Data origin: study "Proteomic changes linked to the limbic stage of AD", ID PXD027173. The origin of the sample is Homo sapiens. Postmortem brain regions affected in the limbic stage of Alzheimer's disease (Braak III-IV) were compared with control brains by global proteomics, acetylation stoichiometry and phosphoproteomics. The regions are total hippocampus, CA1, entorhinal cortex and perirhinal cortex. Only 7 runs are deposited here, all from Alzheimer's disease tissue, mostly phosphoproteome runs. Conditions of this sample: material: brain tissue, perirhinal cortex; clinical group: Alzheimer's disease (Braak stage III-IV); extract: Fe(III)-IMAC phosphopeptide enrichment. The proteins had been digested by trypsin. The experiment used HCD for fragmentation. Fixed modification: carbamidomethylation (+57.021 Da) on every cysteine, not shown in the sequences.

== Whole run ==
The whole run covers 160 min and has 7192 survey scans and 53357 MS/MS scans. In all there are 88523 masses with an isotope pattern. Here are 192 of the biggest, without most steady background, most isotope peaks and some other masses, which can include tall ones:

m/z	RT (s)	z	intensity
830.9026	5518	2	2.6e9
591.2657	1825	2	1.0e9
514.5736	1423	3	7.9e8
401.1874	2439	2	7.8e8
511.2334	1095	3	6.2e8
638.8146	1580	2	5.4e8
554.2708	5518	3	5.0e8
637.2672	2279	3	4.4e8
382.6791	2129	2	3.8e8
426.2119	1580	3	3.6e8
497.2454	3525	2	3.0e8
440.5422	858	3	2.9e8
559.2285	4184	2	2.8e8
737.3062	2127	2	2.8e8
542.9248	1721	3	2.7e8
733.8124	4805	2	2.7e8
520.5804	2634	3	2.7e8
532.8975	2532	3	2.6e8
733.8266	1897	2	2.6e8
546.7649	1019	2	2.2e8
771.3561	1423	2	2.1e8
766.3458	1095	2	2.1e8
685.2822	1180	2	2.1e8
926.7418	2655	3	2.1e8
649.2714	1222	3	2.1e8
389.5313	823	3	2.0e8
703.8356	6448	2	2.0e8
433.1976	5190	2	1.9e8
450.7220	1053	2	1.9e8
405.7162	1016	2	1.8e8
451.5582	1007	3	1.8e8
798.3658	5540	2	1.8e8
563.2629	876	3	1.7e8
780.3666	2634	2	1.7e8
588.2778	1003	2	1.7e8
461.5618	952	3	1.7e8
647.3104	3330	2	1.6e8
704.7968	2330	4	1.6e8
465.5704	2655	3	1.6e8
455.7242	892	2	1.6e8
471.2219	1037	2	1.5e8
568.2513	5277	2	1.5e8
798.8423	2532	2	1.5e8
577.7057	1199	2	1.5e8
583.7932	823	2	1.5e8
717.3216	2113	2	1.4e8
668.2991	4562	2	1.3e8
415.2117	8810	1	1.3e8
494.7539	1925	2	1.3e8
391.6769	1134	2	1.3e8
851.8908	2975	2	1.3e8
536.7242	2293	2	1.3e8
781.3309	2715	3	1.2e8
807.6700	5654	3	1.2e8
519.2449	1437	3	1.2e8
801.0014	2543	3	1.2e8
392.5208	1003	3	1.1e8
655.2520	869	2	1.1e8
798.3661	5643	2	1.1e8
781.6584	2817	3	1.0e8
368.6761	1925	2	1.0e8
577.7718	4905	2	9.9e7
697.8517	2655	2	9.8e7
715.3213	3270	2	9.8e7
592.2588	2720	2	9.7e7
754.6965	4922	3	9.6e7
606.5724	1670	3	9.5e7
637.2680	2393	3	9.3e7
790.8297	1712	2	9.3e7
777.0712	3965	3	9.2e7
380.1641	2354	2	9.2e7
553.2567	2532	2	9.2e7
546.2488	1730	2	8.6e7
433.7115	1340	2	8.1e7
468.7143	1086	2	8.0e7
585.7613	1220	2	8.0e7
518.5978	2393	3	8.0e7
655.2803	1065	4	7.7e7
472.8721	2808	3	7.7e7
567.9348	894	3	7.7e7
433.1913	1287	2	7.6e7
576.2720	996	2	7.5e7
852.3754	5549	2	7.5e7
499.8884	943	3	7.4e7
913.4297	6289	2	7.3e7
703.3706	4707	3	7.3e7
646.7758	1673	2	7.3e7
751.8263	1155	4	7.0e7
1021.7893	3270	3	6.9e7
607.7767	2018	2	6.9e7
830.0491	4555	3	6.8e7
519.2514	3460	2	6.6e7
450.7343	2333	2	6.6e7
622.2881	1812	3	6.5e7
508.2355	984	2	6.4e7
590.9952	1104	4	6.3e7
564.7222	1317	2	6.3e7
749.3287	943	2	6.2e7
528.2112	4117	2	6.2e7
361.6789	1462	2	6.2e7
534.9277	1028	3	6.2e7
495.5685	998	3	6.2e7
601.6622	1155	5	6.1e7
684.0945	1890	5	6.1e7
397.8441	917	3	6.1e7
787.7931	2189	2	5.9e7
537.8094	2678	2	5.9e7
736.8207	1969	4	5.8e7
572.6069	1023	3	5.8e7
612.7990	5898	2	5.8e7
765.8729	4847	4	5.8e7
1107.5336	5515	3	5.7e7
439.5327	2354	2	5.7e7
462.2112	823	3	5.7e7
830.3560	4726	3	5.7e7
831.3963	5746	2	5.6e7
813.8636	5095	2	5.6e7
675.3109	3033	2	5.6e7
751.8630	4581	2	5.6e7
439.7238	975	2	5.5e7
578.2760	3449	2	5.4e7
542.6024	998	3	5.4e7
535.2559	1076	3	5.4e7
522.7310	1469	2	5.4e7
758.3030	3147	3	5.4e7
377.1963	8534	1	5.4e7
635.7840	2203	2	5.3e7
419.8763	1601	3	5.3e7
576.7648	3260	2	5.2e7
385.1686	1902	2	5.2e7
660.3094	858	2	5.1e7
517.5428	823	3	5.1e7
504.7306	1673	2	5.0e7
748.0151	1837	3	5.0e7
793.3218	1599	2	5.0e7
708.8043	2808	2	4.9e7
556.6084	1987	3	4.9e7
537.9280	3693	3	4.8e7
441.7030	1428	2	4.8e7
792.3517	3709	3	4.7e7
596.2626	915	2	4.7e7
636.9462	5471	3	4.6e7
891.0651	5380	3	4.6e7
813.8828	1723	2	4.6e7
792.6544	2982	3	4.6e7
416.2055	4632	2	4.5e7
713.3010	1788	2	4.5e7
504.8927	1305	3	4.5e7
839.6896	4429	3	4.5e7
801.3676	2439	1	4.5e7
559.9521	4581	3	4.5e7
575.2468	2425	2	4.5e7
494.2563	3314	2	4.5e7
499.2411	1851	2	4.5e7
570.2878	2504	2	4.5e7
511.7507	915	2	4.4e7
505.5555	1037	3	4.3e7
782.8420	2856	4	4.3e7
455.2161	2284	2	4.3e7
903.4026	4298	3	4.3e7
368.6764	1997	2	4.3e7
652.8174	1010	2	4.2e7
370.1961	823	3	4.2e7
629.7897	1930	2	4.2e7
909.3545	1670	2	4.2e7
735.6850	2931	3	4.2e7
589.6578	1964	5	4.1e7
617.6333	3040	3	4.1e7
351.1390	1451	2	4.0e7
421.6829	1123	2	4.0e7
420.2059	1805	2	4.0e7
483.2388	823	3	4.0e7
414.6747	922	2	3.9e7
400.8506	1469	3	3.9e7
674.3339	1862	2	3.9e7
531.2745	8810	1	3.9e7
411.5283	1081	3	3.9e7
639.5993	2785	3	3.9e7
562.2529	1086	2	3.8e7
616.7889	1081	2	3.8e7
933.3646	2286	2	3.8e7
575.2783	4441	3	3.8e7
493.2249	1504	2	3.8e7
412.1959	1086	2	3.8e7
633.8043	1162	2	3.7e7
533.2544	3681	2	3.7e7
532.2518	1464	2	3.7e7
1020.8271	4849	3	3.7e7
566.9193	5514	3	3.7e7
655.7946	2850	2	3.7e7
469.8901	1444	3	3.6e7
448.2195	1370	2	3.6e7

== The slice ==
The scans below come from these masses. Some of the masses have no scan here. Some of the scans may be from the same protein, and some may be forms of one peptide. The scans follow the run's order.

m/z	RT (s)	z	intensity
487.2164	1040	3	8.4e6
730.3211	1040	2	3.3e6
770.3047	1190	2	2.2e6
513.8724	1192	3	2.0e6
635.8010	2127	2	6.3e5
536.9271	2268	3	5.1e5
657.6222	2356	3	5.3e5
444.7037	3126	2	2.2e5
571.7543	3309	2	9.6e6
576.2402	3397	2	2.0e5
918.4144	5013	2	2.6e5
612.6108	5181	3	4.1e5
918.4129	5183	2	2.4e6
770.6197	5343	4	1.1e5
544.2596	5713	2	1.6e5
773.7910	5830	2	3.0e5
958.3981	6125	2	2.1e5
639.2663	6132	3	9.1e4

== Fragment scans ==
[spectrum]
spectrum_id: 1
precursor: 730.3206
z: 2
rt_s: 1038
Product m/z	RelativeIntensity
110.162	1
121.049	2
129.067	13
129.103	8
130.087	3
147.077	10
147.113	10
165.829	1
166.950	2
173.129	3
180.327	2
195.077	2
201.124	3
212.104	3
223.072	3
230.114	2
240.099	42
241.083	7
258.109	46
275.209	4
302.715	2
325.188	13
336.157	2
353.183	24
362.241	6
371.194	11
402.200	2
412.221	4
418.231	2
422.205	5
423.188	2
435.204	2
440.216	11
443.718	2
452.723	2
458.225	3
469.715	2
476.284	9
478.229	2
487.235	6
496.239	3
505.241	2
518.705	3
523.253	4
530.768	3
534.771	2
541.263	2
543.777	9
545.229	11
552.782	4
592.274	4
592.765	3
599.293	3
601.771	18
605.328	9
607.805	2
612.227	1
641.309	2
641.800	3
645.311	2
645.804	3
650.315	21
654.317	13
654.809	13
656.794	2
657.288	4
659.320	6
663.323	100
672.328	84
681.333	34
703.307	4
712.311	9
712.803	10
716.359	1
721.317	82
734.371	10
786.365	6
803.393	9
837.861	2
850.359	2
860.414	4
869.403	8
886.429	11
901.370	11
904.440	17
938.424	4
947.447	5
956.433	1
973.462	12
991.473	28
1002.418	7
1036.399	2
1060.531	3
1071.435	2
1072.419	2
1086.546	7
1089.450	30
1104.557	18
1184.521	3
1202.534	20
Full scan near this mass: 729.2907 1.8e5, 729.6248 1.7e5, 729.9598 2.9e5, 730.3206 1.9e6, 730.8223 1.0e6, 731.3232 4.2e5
Labelled peaks: 129.103 = y1-H2O, 130.087 = y1-NH3, 147.113 = y1, 173.129 = LS-CO internal, 201.124 = LS internal, 230.114 = a2, 240.099 = b2-H2O, 241.083 = b2-NH3, 258.109 = b2, 275.209 = y2, 353.183 = b3-H2O, 362.241 = y3, 371.194 = b3, 402.200 = y7-H3PO4²⁺, 440.216 = b4-H2O, 452.723 = y8-H3PO4²⁺, 458.225 = b4, 476.284 = y4, 496.239 = y9-H3PO4²⁺, 541.263 = b5-H2O, 545.229 = y9²⁺, 552.782 = y10-H3PO4²⁺, 592.765 = y10-H2O²⁺, 601.771 = y10²⁺, 605.328 = y5, 656.794 = y11-H2O²⁺, 657.288 = y11-NH3²⁺, 681.333 = p-H3PO4²⁺, 716.359 = y6-H2O, 721.317 = p-H2O²⁺, 734.371 = y6, 803.393 = y7-H3PO4, 901.370 = y7, 904.440 = y8-H3PO4, 991.473 = y9-H3PO4, 1002.418 = y8, 1071.435 = y9-H2O, 1072.419 = y9-NH3, 1089.450 = y9, 1104.557 = y10-H3PO4, 1184.521 = y10-H2O, 1202.534 = y10
Candidate: EQLSTS(+79.97)EENSKK (prob. 99%)

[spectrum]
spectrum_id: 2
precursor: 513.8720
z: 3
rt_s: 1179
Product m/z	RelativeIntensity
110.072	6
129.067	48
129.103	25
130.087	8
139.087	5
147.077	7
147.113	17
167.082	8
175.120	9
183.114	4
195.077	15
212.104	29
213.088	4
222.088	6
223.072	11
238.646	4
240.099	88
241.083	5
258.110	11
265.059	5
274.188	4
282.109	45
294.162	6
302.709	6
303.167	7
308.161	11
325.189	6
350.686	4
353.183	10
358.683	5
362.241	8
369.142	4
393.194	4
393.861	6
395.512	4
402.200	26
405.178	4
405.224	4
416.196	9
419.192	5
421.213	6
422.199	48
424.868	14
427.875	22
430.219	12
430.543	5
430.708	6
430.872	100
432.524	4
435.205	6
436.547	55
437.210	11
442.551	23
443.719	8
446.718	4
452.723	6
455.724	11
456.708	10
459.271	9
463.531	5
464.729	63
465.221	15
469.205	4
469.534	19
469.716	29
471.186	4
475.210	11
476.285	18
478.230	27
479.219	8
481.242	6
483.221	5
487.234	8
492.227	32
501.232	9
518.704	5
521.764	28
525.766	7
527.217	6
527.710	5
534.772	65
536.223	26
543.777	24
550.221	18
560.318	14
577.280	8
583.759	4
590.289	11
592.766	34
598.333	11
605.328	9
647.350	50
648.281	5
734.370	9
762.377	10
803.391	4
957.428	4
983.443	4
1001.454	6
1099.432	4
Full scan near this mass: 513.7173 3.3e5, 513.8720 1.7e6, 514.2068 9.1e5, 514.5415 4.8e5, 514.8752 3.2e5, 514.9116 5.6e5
Against scan 1, this peptide measures about 79.97 Da heavier. The peaks in common include that scan's b2, y1, y3, y4, y5 and y6.
Labelled peaks: 129.103 = y1-H2O, 130.087 = y1-NH3, 147.113 = y1, 238.646 = y4²⁺, 240.099 = b2-H2O, 241.083 = b2-NH3, 258.110 = b2, 294.162 = y5-H2O²⁺, 303.167 = y5²⁺, 353.183 = b3-H2O, 358.683 = y6-H2O²⁺, 362.241 = y3, 402.200 = y7-H3PO4²⁺, 452.723 = y8-H3PO4²⁺, 476.285 = y4, 536.223 = y9-H3PO4²⁺, 592.766 = y10-H3PO4²⁺, 605.328 = y5, 734.370 = y6, 803.391 = y7-H3PO4
Candidate: EQLS(+79.97)TS(+79.97)EENSKK (prob. 95%)

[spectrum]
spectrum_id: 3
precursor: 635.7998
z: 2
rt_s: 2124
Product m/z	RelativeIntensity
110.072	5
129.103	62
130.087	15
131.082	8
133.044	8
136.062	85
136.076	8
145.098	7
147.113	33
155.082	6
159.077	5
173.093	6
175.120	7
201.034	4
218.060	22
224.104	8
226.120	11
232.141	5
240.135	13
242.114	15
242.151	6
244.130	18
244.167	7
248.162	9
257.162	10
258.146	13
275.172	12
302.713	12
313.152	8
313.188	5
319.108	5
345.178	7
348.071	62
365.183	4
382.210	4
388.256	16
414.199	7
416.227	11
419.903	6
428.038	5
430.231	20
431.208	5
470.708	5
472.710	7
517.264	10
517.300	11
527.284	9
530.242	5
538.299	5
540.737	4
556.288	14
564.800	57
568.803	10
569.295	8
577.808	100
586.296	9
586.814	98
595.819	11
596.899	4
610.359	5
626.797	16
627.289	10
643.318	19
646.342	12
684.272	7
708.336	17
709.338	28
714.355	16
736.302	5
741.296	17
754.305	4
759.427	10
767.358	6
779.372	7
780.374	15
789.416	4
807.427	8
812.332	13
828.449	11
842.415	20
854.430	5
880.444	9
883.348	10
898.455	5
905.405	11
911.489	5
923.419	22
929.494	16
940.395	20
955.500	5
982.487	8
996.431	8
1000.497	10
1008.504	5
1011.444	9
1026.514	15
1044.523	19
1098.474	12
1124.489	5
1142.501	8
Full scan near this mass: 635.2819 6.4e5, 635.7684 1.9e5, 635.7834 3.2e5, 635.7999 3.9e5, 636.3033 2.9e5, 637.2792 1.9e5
Labelled peaks: 129.103 = y1-H2O, 130.087 = y1-NH3, 147.113 = y1, 226.120 = b2-H2O, 244.130 = b2, 257.162 = y2-H2O, 258.146 = y2-NH3, 275.172 = y2, 345.178 = b3, 388.256 = y3, 414.199 = b4-H3PO4, 517.300 = y4, 527.284 = b5-H3PO4, 586.814 = p-H3PO4²⁺, 626.797 = p-H2O²⁺, 627.289 = p-NH3²⁺, 646.342 = y5, 754.305 = b6, 759.427 = y6, 828.449 = y7-H3PO4, 883.348 = b7, 898.455 = b8-H3PO4, 929.494 = y8-H3PO4, 996.431 = b8, 1026.514 = b9-H3PO4, 1044.523 = y9-H3PO4, 1124.489 = b9, 1142.501 = y9
Candidate: KDTS(+79.97)LEELQK (prob. 98%)

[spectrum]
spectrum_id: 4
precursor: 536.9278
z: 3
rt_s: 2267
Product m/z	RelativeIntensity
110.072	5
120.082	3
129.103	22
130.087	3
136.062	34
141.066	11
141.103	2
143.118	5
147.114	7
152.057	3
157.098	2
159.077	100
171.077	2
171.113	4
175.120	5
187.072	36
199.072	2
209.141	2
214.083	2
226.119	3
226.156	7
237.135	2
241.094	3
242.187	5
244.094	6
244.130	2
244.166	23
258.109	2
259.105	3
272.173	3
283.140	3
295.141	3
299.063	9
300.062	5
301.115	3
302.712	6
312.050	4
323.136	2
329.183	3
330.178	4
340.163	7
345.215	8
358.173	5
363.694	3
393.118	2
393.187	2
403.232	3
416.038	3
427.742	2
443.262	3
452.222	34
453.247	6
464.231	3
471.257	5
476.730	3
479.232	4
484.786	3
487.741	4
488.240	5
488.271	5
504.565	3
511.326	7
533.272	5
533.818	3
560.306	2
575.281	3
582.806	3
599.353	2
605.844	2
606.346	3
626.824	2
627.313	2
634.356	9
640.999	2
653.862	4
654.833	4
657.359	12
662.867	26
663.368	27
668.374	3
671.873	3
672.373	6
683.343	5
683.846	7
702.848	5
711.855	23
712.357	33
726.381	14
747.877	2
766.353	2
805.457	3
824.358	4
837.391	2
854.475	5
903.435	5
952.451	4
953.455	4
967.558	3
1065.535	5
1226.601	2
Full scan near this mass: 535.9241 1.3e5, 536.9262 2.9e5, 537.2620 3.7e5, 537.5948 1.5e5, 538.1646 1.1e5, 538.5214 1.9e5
Labelled peaks: 129.103 = y1-H2O, 130.087 = y1-NH3, 147.114 = y1, 159.077 = a2, 187.072 = b2, 226.119 = GSV-H2O internal, 226.156 = y2-H2O, 242.187 = LK internal, 244.094 = b3, 244.130 = GSV internal, 244.166 = y2, 259.105 = GGGS internal, 301.115 = b4, 329.183 = y6²⁺, 345.215 = y3, 363.694 = y7-H3PO4²⁺, 427.742 = y8-H3PO4²⁺, 476.730 = y8²⁺, 533.272 = y9²⁺, 533.818 = y10-H3PO4²⁺, 560.306 = y5, 582.806 = y10²⁺, 605.844 = y12-H3PO4²⁺, 606.346 = y12-H3PO4²⁺+i, 634.356 = y13-H3PO4²⁺, 654.833 = y12²⁺, 657.359 = y6, 662.867 = y14-H3PO4²⁺, 663.368 = y14-H3PO4²⁺+i, 683.343 = y13²⁺, 683.846 = y13²⁺+i, 702.848 = y14-H2O²⁺, 711.855 = y14²⁺, 712.357 = y14²⁺+i, 726.381 = y7-H3PO4, 824.358 = y7, 854.475 = y8-H3PO4, 952.451 = y8, 953.455 = y8+i, 967.558 = y9-H3PO4, 1065.535 = y9
Candidate: DAGGGSVLKS(+79.97)PSQTPK (prob. 99%)

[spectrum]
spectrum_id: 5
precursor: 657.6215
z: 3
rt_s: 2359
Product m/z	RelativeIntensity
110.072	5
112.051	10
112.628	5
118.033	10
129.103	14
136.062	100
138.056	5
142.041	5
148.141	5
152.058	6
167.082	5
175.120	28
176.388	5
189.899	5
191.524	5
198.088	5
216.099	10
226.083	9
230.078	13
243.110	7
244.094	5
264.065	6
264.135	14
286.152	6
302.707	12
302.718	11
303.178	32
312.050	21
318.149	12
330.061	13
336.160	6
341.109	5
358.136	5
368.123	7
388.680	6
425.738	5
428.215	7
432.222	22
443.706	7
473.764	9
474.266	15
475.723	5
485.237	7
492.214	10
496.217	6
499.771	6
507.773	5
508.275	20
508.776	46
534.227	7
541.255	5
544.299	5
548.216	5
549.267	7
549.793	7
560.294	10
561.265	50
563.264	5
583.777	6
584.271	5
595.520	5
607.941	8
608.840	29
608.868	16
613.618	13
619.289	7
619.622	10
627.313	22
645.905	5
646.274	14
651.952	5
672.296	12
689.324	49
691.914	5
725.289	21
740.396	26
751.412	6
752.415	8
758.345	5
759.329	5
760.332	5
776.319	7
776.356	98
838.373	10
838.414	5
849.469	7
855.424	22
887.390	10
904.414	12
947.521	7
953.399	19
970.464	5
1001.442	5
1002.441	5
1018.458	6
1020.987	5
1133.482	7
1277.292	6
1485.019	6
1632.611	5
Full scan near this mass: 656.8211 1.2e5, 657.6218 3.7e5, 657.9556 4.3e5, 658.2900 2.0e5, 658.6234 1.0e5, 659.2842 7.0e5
Labelled peaks: 175.120 = y1, 198.088 = QS-H2O internal, 216.099 = QS internal, 230.078 = DN internal, 243.110 = NQ internal, 286.152 = y2-NH3, 303.178 = y2, 336.160 = y5-H2O²⁺, 358.136 = DNQ internal, 388.680 = y6²⁺, 428.215 = b9-H3PO4²⁺, 432.222 = y3, 443.706 = y7-H2O²⁺, 485.237 = b10-H3PO4²⁺, 534.227 = b10²⁺, 549.267 = b11-H3PO4²⁺, 561.265 = y4, 627.313 = b7-H3PO4, 651.952 = p-NH3³⁺, 672.296 = y5-NH3, 689.324 = y5, 725.289 = b7, 740.396 = b8-H3PO4, 758.345 = y6-H2O, 759.329 = y6-NH3, 776.356 = y6, 838.373 = b8, 855.424 = b9-H3PO4, 887.390 = y7-NH3, 904.414 = y7, 953.399 = b9, 1018.458 = y8, 1133.482 = y9
Candidate: GGSS(+79.97)KDLLDNQSQEEQR (prob. 55%); GGS(+79.97)SKDLLDNQSQEEQR (prob. 45%)

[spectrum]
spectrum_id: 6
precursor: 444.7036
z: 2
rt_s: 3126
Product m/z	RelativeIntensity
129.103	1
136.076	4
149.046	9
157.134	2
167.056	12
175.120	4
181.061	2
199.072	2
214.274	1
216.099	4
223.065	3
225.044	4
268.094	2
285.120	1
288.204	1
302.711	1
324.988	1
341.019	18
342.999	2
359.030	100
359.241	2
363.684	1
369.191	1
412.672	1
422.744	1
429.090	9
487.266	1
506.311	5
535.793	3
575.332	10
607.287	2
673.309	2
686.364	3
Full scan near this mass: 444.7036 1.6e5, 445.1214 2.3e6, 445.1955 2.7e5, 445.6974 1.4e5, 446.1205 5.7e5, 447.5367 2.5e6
Labelled peaks: 175.120 = y1, 199.072 = b2-NH3, 216.099 = b2, 285.120 = b3-H3PO4, 288.204 = y2, 359.241 = y3, 506.311 = y4, 575.332 = y5-H3PO4, 673.309 = y5
Candidate: SQS(+79.97)FALR (prob. 90%)

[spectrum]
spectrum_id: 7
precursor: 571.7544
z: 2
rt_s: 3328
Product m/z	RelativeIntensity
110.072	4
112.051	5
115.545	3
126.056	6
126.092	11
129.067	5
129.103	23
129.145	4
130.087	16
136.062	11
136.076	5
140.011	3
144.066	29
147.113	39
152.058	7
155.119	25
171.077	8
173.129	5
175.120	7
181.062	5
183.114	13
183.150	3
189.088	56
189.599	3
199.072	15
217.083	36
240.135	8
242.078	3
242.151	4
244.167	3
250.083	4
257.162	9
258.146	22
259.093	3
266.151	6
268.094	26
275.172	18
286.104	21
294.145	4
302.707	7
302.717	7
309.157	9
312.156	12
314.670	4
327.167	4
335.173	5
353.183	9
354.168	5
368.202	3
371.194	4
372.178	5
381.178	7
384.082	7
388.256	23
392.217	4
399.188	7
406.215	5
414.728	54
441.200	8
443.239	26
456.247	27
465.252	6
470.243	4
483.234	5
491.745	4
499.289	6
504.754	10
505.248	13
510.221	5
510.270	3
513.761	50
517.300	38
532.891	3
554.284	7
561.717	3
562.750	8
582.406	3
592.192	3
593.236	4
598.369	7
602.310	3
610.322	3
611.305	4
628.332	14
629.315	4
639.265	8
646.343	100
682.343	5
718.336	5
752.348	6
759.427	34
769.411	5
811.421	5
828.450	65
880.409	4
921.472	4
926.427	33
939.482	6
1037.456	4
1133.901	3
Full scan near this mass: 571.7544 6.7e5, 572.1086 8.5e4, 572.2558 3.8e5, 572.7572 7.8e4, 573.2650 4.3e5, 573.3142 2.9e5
Against scan 3, this peptide measures about 128.09 Da lighter. The peaks in common include scan 3's y1, y2, y3, y4, y5 and y6. Shifted by that mass: scan 3's b3 to 217.083 (b2 here).
Labelled peaks: 129.103 = y1-H2O, 130.087 = y1-NH3, 147.113 = y1, 189.088 = a2, 199.072 = b2-H2O, 217.083 = b2, 242.151 = LQ internal, 257.162 = y2-H2O, 258.146 = y2-NH3, 259.093 = EE internal, 275.172 = y2, 286.104 = b3-H3PO4, 314.670 = y5-H2O²⁺, 353.183 = ELQ-H2O internal, 354.168 = LEE-H2O internal, 371.194 = ELQ internal, 372.178 = LEE internal, 384.082 = b3, 388.256 = y3, 399.188 = b4-H3PO4, 414.728 = y7-H3PO4²⁺, 465.252 = y8-H3PO4²⁺, 499.289 = y4-H2O, 517.300 = y4, 562.750 = p-H2O²⁺, 628.332 = y5-H2O, 629.315 = y5-NH3, 646.343 = y5, 759.427 = y6, 828.450 = y7-H3PO4, 926.427 = y7
Candidate: DTS(+79.97)LEELQK (prob. 99%)

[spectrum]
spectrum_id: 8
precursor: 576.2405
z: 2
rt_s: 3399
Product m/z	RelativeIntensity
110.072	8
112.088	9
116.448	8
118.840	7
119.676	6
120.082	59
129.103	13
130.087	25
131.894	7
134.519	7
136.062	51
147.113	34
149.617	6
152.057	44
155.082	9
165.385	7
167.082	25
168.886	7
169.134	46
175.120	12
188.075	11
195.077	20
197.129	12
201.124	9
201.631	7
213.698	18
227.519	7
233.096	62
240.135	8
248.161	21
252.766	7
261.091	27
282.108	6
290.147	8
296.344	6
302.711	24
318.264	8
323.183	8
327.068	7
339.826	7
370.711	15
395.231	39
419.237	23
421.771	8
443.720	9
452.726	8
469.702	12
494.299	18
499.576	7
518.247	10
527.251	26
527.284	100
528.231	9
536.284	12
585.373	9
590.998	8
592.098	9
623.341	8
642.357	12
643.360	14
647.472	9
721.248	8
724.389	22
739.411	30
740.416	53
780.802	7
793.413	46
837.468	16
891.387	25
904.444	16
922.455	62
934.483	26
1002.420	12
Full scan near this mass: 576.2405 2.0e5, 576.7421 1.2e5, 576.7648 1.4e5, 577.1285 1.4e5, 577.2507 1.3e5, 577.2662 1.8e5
Labelled peaks: 120.082 = immonium F, 129.103 = y1-H2O, 130.087 = y1-NH3, 147.113 = y1, 233.096 = a2, 248.161 = y2, 261.091 = b2, 395.231 = y3, 494.299 = y4, 527.251 = p-H3PO4²⁺, 623.341 = y5, 724.389 = y6, 793.413 = y7-H3PO4, 891.387 = y7, 922.455 = y8-H3PO4, 1002.420 = y8-H2O
Candidate: MES(+79.97)TEVFTK (prob. 98%)

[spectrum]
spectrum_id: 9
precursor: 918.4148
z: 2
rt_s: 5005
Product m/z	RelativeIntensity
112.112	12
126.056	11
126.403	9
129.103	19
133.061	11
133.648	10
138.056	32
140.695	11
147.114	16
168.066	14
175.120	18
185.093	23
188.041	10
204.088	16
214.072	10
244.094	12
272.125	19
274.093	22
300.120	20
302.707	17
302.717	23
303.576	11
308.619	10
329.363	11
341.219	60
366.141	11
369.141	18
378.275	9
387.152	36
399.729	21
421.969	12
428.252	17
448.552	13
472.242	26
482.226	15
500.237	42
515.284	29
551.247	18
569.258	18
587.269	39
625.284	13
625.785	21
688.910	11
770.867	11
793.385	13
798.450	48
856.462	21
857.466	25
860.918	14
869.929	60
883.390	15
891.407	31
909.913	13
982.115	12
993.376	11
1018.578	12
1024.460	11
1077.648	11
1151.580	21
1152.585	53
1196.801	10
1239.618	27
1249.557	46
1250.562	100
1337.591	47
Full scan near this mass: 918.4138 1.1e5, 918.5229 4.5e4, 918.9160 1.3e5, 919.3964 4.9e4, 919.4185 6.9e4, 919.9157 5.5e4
Labelled peaks: 129.103 = y1-H2O, 147.114 = y1, 185.093 = b2, 272.125 = b3, 300.120 = PSD internal, 341.219 = y3, 369.141 = b4-H2O, 387.152 = b4, 428.252 = y4, 472.242 = a5, 482.226 = b5-H2O, 500.237 = b5, 515.284 = y5, 569.258 = b6-H2O, 587.269 = b6, 625.284 = y11²⁺, 856.462 = y8, 1151.580 = y11-H3PO4, 1249.557 = y11
Candidate: SPSDLSPES(+79.97)PMLSSPPK (prob. 99%)

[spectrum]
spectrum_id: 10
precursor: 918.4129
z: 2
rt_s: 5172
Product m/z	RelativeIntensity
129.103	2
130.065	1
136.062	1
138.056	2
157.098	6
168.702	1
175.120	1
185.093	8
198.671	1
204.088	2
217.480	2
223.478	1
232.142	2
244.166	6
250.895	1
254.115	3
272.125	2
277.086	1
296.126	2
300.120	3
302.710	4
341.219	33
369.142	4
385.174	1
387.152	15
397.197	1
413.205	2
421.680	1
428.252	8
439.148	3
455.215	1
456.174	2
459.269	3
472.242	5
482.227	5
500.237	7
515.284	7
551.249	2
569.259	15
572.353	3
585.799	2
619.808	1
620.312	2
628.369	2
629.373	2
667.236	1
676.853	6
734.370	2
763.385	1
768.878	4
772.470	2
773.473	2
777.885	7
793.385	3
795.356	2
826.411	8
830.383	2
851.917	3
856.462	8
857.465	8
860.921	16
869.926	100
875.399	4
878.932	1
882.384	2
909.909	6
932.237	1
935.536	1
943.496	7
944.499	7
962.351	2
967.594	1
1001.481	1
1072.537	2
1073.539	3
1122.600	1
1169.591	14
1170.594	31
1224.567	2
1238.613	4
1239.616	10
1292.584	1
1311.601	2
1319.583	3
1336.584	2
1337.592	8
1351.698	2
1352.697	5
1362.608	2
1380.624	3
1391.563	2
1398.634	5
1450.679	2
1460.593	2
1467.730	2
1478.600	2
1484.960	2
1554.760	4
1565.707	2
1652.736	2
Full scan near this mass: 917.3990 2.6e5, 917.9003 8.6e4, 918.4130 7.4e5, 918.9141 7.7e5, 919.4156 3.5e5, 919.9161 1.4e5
Same precursor as scan 9, but 3 min later. A modification may sit on another residue here, which would move the fragments between the two sites. Recurring here: scan 9's b2, b3, b4, b5, y3, y4, y5 and y8.
Labelled peaks: 129.103 = y1-H2O, 157.098 = a2, 185.093 = b2, 244.166 = y2, 254.115 = b3-H2O, 272.125 = b3, 300.120 = PSD internal, 341.219 = y3, 369.142 = b4-H2O, 387.152 = b4, 413.205 = PSDL internal, 428.252 = y4, 472.242 = a5, 482.227 = b5-H2O, 500.237 = b5, 515.284 = y5, 569.259 = b6-H3PO4, 619.808 = y12-H3PO4²⁺, 628.369 = y6, 667.236 = b6, 795.356 = b8-H3PO4, 856.462 = y8, 857.465 = y8+i, 882.384 = b9-H3PO4, 943.496 = y9, 944.499 = y9+i, 962.351 = b9-H2O, 1072.537 = y10, 1169.591 = y11, 1238.613 = y12-H3PO4, 1336.584 = y12, 1351.698 = y13-H3PO4
Candidate: SPSDLS(+79.97)PESPMLSSPPK (prob. 99%)

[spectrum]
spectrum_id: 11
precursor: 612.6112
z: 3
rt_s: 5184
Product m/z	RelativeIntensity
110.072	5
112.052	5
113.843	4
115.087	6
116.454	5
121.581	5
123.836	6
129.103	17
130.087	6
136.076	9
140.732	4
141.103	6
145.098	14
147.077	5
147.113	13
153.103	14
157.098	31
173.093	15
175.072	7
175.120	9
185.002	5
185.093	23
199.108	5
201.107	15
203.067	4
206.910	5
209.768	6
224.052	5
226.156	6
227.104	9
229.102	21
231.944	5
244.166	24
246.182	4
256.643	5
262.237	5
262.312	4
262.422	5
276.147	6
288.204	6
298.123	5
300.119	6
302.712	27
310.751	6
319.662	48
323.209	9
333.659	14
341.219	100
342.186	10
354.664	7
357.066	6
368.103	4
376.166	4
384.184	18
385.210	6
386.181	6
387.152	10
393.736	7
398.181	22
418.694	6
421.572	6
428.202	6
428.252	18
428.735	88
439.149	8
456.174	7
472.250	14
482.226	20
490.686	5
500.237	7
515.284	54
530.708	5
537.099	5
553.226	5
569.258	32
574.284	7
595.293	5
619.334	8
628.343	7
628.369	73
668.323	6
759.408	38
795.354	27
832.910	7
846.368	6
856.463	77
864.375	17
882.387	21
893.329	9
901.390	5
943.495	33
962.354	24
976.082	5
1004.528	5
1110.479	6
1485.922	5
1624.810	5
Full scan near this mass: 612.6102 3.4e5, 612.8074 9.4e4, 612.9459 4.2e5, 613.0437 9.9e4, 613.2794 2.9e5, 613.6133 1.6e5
Same neutral mass as scan 10, in a different charge state and at about the same time. Shared peaks include that scan's b5, y2, y3, y4, y5, y6, y8 and y9.
Labelled peaks: 129.103 = y1-H2O, 130.087 = y1-NH3, 147.077 = SS-CO internal, 147.113 = y1, 157.098 = a2, 175.072 = SS internal, 185.093 = b2, 199.108 = PE-CO internal, 201.107 = PM-CO internal, 203.067 = SD internal, 226.156 = y2-H2O, 227.104 = PE internal, 229.102 = PM internal, 244.166 = y2, 300.119 = PSD internal, 323.209 = y3-H2O, 341.219 = y3, 342.186 = PML internal, 385.210 = LSSP internal, 387.152 = b4, 428.252 = y4, 428.735 = y8²⁺, 472.250 = y9²⁺, 482.226 = b5-H2O, 500.237 = b5, 515.284 = y5, 569.258 = b6-H3PO4, 628.369 = y6, 759.408 = y7, 795.354 = b8-H3PO4, 856.463 = y8, 882.387 = b9-H3PO4, 893.329 = b8, 943.495 = y9, 962.354 = b9-H2O, 1110.479 = b11-H3PO4
Candidate: SPSDLS(+79.97)PESPMLSSPPK (prob. 98%)

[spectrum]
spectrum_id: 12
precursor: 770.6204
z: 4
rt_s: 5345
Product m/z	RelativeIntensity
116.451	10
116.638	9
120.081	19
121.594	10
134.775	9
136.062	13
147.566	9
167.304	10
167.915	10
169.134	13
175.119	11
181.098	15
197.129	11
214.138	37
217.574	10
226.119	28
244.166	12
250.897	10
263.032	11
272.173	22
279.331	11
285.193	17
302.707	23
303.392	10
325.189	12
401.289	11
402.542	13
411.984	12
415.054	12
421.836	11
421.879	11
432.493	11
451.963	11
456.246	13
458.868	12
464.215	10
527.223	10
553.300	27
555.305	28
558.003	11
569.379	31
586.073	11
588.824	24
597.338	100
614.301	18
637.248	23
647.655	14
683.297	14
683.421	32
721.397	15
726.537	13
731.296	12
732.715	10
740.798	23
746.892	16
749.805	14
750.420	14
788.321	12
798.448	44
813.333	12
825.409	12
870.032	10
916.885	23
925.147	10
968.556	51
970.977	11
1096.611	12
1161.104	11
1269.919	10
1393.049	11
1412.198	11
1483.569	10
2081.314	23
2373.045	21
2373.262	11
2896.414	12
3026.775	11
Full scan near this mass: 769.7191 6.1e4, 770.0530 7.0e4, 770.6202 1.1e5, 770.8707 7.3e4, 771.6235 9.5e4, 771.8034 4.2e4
Labelled peaks: 175.119 = y1, 226.119 = b2, 285.193 = y5²⁺, 401.289 = y3, 464.215 = b5-NH3, 569.379 = y5, 588.824 = y11-NH3²⁺, 597.338 = y11²⁺, 683.421 = y6, 740.798 = b14-H2O²⁺, 749.805 = b14²⁺, 798.448 = y7, 968.556 = y9, 1096.611 = y10
Candidate: QPPGTQQSHSS(+79.97)PGEITSSPQGLDNPALLR (prob. 55%); QPPGTQQSHS(+79.97)SPGEITSSPQGLDNPALLR (prob. 15%); QPPGTQQS(+79.97)HSSPGEITSSPQGLDNPALLR (prob. 15%); something else (prob. 15%)

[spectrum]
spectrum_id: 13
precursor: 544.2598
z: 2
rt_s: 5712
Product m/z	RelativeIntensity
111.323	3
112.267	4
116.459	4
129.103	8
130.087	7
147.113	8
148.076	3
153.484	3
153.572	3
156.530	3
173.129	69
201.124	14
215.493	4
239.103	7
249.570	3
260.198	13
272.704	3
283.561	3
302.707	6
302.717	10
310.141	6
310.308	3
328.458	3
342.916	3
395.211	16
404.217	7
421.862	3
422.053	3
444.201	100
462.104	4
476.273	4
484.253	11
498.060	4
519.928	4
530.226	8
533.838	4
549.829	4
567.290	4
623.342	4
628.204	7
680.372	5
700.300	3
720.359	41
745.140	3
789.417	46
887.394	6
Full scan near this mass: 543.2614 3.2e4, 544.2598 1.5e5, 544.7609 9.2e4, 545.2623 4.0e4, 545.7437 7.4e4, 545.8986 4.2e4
Labelled peaks: 129.103 = y1-H2O, 130.087 = y1-NH3, 147.113 = y1, 173.129 = a2, 201.124 = b2, 260.198 = y2, 395.211 = y7-H3PO4²⁺, 444.201 = y7²⁺, 476.273 = y4, 623.342 = y5, 628.204 = PS(+79.97)FSE internal, 789.417 = y7-H3PO4, 887.394 = y7
Candidate: SLPS(+79.97)FSEIK (prob. 99%)

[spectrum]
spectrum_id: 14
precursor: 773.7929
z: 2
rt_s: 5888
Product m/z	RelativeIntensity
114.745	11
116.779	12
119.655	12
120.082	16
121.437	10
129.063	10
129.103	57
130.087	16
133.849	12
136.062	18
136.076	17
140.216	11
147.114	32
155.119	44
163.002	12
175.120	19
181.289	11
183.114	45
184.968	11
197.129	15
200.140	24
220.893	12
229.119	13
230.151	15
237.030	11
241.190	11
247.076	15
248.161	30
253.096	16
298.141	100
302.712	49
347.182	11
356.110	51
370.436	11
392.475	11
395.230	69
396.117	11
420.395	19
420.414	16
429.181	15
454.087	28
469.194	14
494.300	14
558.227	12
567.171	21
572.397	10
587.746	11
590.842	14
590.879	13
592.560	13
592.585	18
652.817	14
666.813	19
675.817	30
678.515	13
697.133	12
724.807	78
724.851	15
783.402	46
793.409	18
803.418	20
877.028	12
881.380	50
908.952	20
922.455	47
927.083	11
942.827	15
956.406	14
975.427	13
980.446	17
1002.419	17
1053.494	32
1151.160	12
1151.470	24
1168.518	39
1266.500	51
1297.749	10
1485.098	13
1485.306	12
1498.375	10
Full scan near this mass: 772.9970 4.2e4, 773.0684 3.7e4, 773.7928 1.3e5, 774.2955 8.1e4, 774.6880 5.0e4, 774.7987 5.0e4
Against scan 8, the neutral mass is about 395.10 Da heavier. Shared peaks include that scan's y1, y2, y3 and y4.
Labelled peaks: 120.082 = immonium F, 129.103 = y1-H2O, 130.087 = y1-NH3, 147.114 = y1, 183.114 = b2-H3PO4, 230.151 = y2-H2O, 248.161 = y2, 253.096 = a2, 298.141 = b3-H3PO4, 395.230 = y3, 396.117 = b3, 429.181 = b4-H3PO4, 494.300 = y4, 558.227 = b5-H3PO4, 724.807 = p-H3PO4²⁺, 793.409 = y7-H3PO4, 922.455 = y8-H3PO4, 1002.419 = y8-H2O, 1053.494 = y9-H3PO4, 1151.470 = y9, 1168.518 = y10-H3PO4, 1266.500 = y10
Candidate: T(+79.97)VDMES(+79.97)TEVFTK (prob. 60%); T(+79.97)VDMEST(+79.97)EVFTK (prob. 40%)

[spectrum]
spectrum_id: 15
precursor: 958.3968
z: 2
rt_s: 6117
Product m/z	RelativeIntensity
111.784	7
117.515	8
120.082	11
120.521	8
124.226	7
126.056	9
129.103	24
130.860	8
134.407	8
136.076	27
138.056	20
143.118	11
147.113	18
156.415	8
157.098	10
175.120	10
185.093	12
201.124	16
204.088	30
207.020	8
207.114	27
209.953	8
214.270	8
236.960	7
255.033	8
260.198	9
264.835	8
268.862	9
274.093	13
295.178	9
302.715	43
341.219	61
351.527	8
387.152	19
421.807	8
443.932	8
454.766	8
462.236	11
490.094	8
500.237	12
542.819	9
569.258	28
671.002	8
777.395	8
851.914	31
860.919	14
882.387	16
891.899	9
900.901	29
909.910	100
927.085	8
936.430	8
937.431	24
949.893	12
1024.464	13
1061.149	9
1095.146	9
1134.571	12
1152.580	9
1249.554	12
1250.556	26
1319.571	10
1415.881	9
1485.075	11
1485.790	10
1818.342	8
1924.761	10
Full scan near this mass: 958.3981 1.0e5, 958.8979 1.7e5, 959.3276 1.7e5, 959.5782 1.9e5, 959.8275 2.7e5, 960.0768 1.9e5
Against scan 9, the neutral mass is about 79.96 Da heavier. Shared peaks include that scan's b2, b4, b5, y1, y3 and y11. Shifted by that mass: scan 9's y8 to 936.430.
Labelled peaks: 129.103 = y1-H2O, 147.113 = y1, 157.098 = a2, 185.093 = b2, 341.219 = y3, 387.152 = b4, 500.237 = b5, 569.258 = b6-H3PO4, 882.387 = b9-H3PO4, 936.430 = y8, 1249.554 = y11
Candidate: SPSDLS(+79.97)PESPMLSS(+79.97)PPK (prob. 75%); SPSDLS(+79.97)PESPMLS(+79.97)SPPK (prob. 15%)

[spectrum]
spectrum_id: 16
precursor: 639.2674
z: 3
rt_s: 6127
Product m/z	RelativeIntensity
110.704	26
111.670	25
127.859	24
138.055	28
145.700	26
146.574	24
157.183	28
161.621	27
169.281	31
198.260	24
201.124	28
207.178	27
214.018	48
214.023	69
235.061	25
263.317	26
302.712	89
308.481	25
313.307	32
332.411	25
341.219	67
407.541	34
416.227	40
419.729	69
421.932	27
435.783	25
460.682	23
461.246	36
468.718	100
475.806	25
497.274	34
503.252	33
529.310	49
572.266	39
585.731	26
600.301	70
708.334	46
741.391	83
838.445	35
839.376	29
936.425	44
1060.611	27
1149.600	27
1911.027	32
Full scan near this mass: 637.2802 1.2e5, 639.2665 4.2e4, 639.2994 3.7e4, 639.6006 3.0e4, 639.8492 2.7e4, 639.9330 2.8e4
Labelled peaks: 341.219 = y3, 419.729 = y8-H3PO4²⁺, 468.718 = y8²⁺, 497.274 = y5-H3PO4, 708.334 = y6, 741.391 = y7-H3PO4, 838.445 = y8-H3PO4, 839.376 = y7, 936.425 = y8
Candidate: S(+79.97)PSDLSPESPMLSS(+79.97)PPK (prob. 40%); SPSDLS(+79.97)PESPMLSS(+79.97)PPK (prob. 30%); SPSDLSPES(+79.97)PMLSS(+79.97)PPK (prob. 5%); something else (prob. 25%)

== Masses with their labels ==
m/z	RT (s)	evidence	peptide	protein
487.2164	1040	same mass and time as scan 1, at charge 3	EQLSTS(+79.97)EENSKK	CSN1S2 of Bos taurus, a contaminant
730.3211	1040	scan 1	EQLSTS(+79.97)EENSKK	CSN1S2 of Bos taurus, a contaminant
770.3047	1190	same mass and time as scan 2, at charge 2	EQLS(+79.97)TS(+79.97)EENSKK	CSN1S2 of Bos taurus, a contaminant
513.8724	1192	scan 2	EQLS(+79.97)TS(+79.97)EENSKK	CSN1S2 of Bos taurus, a contaminant
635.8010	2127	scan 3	KDTS(+79.97)LEELQK	STMN3
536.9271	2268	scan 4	DAGGGSVLKS(+79.97)PSQTPK	HRH1
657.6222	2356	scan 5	GGSS(+79.97)KDLLDNQSQEEQR (site uncertain)	EIF4G3
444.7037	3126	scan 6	SQS(+79.97)FALR	CASKIN2
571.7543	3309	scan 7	DTS(+79.97)LEELQK	STMN3
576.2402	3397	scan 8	MES(+79.97)TEVFTK	CSN1S2 of Bos taurus, a contaminant
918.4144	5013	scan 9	SPSDLSPES(+79.97)PMLSSPPK	STMN3
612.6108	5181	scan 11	SPSDLS(+79.97)PESPMLSSPPK	STMN3
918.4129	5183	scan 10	SPSDLS(+79.97)PESPMLSSPPK	STMN3
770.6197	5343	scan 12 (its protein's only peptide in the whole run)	QPPGTQQSHSS(+79.97)PGEITSSPQGLDNPALLR (site uncertain)	DDI2 (rests on one peptide)
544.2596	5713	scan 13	SLPS(+79.97)FSEIK	HRH1
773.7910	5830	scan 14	T(+79.97)VDMES(+79.97)TEVFTK (site uncertain)	CSN1S2 of Bos taurus, a contaminant
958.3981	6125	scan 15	SPSDLS(+79.97)PESPMLSS(+79.97)PPK (site uncertain)	STMN3
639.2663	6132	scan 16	S(+79.97)PSDLSPESPMLSS(+79.97)PPK (only a guess)	STMN3, if the peptide is right

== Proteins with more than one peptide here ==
- Scans 1, 2, 8 and 14: 3 peptides of Alpha-S2-casein (CSN1S2, P02663, Bos taurus), a common contaminant. These scans cover residues 141-164 of its 222 residues.
- Scans 3, 7, 9, 10, 11 and 15: 3 peptides of Stathmin-3 (STMN3, Q9NZ72). These scans cover residues 60-76 and 78-87 of its 180 residues. Scan 16 may belong here too.
- Scans 4 and 13: 2 peptides of Histamine H1 receptor (HRH1, P35367). These scans cover residues 230-238 and 266-281 of its 487 residues.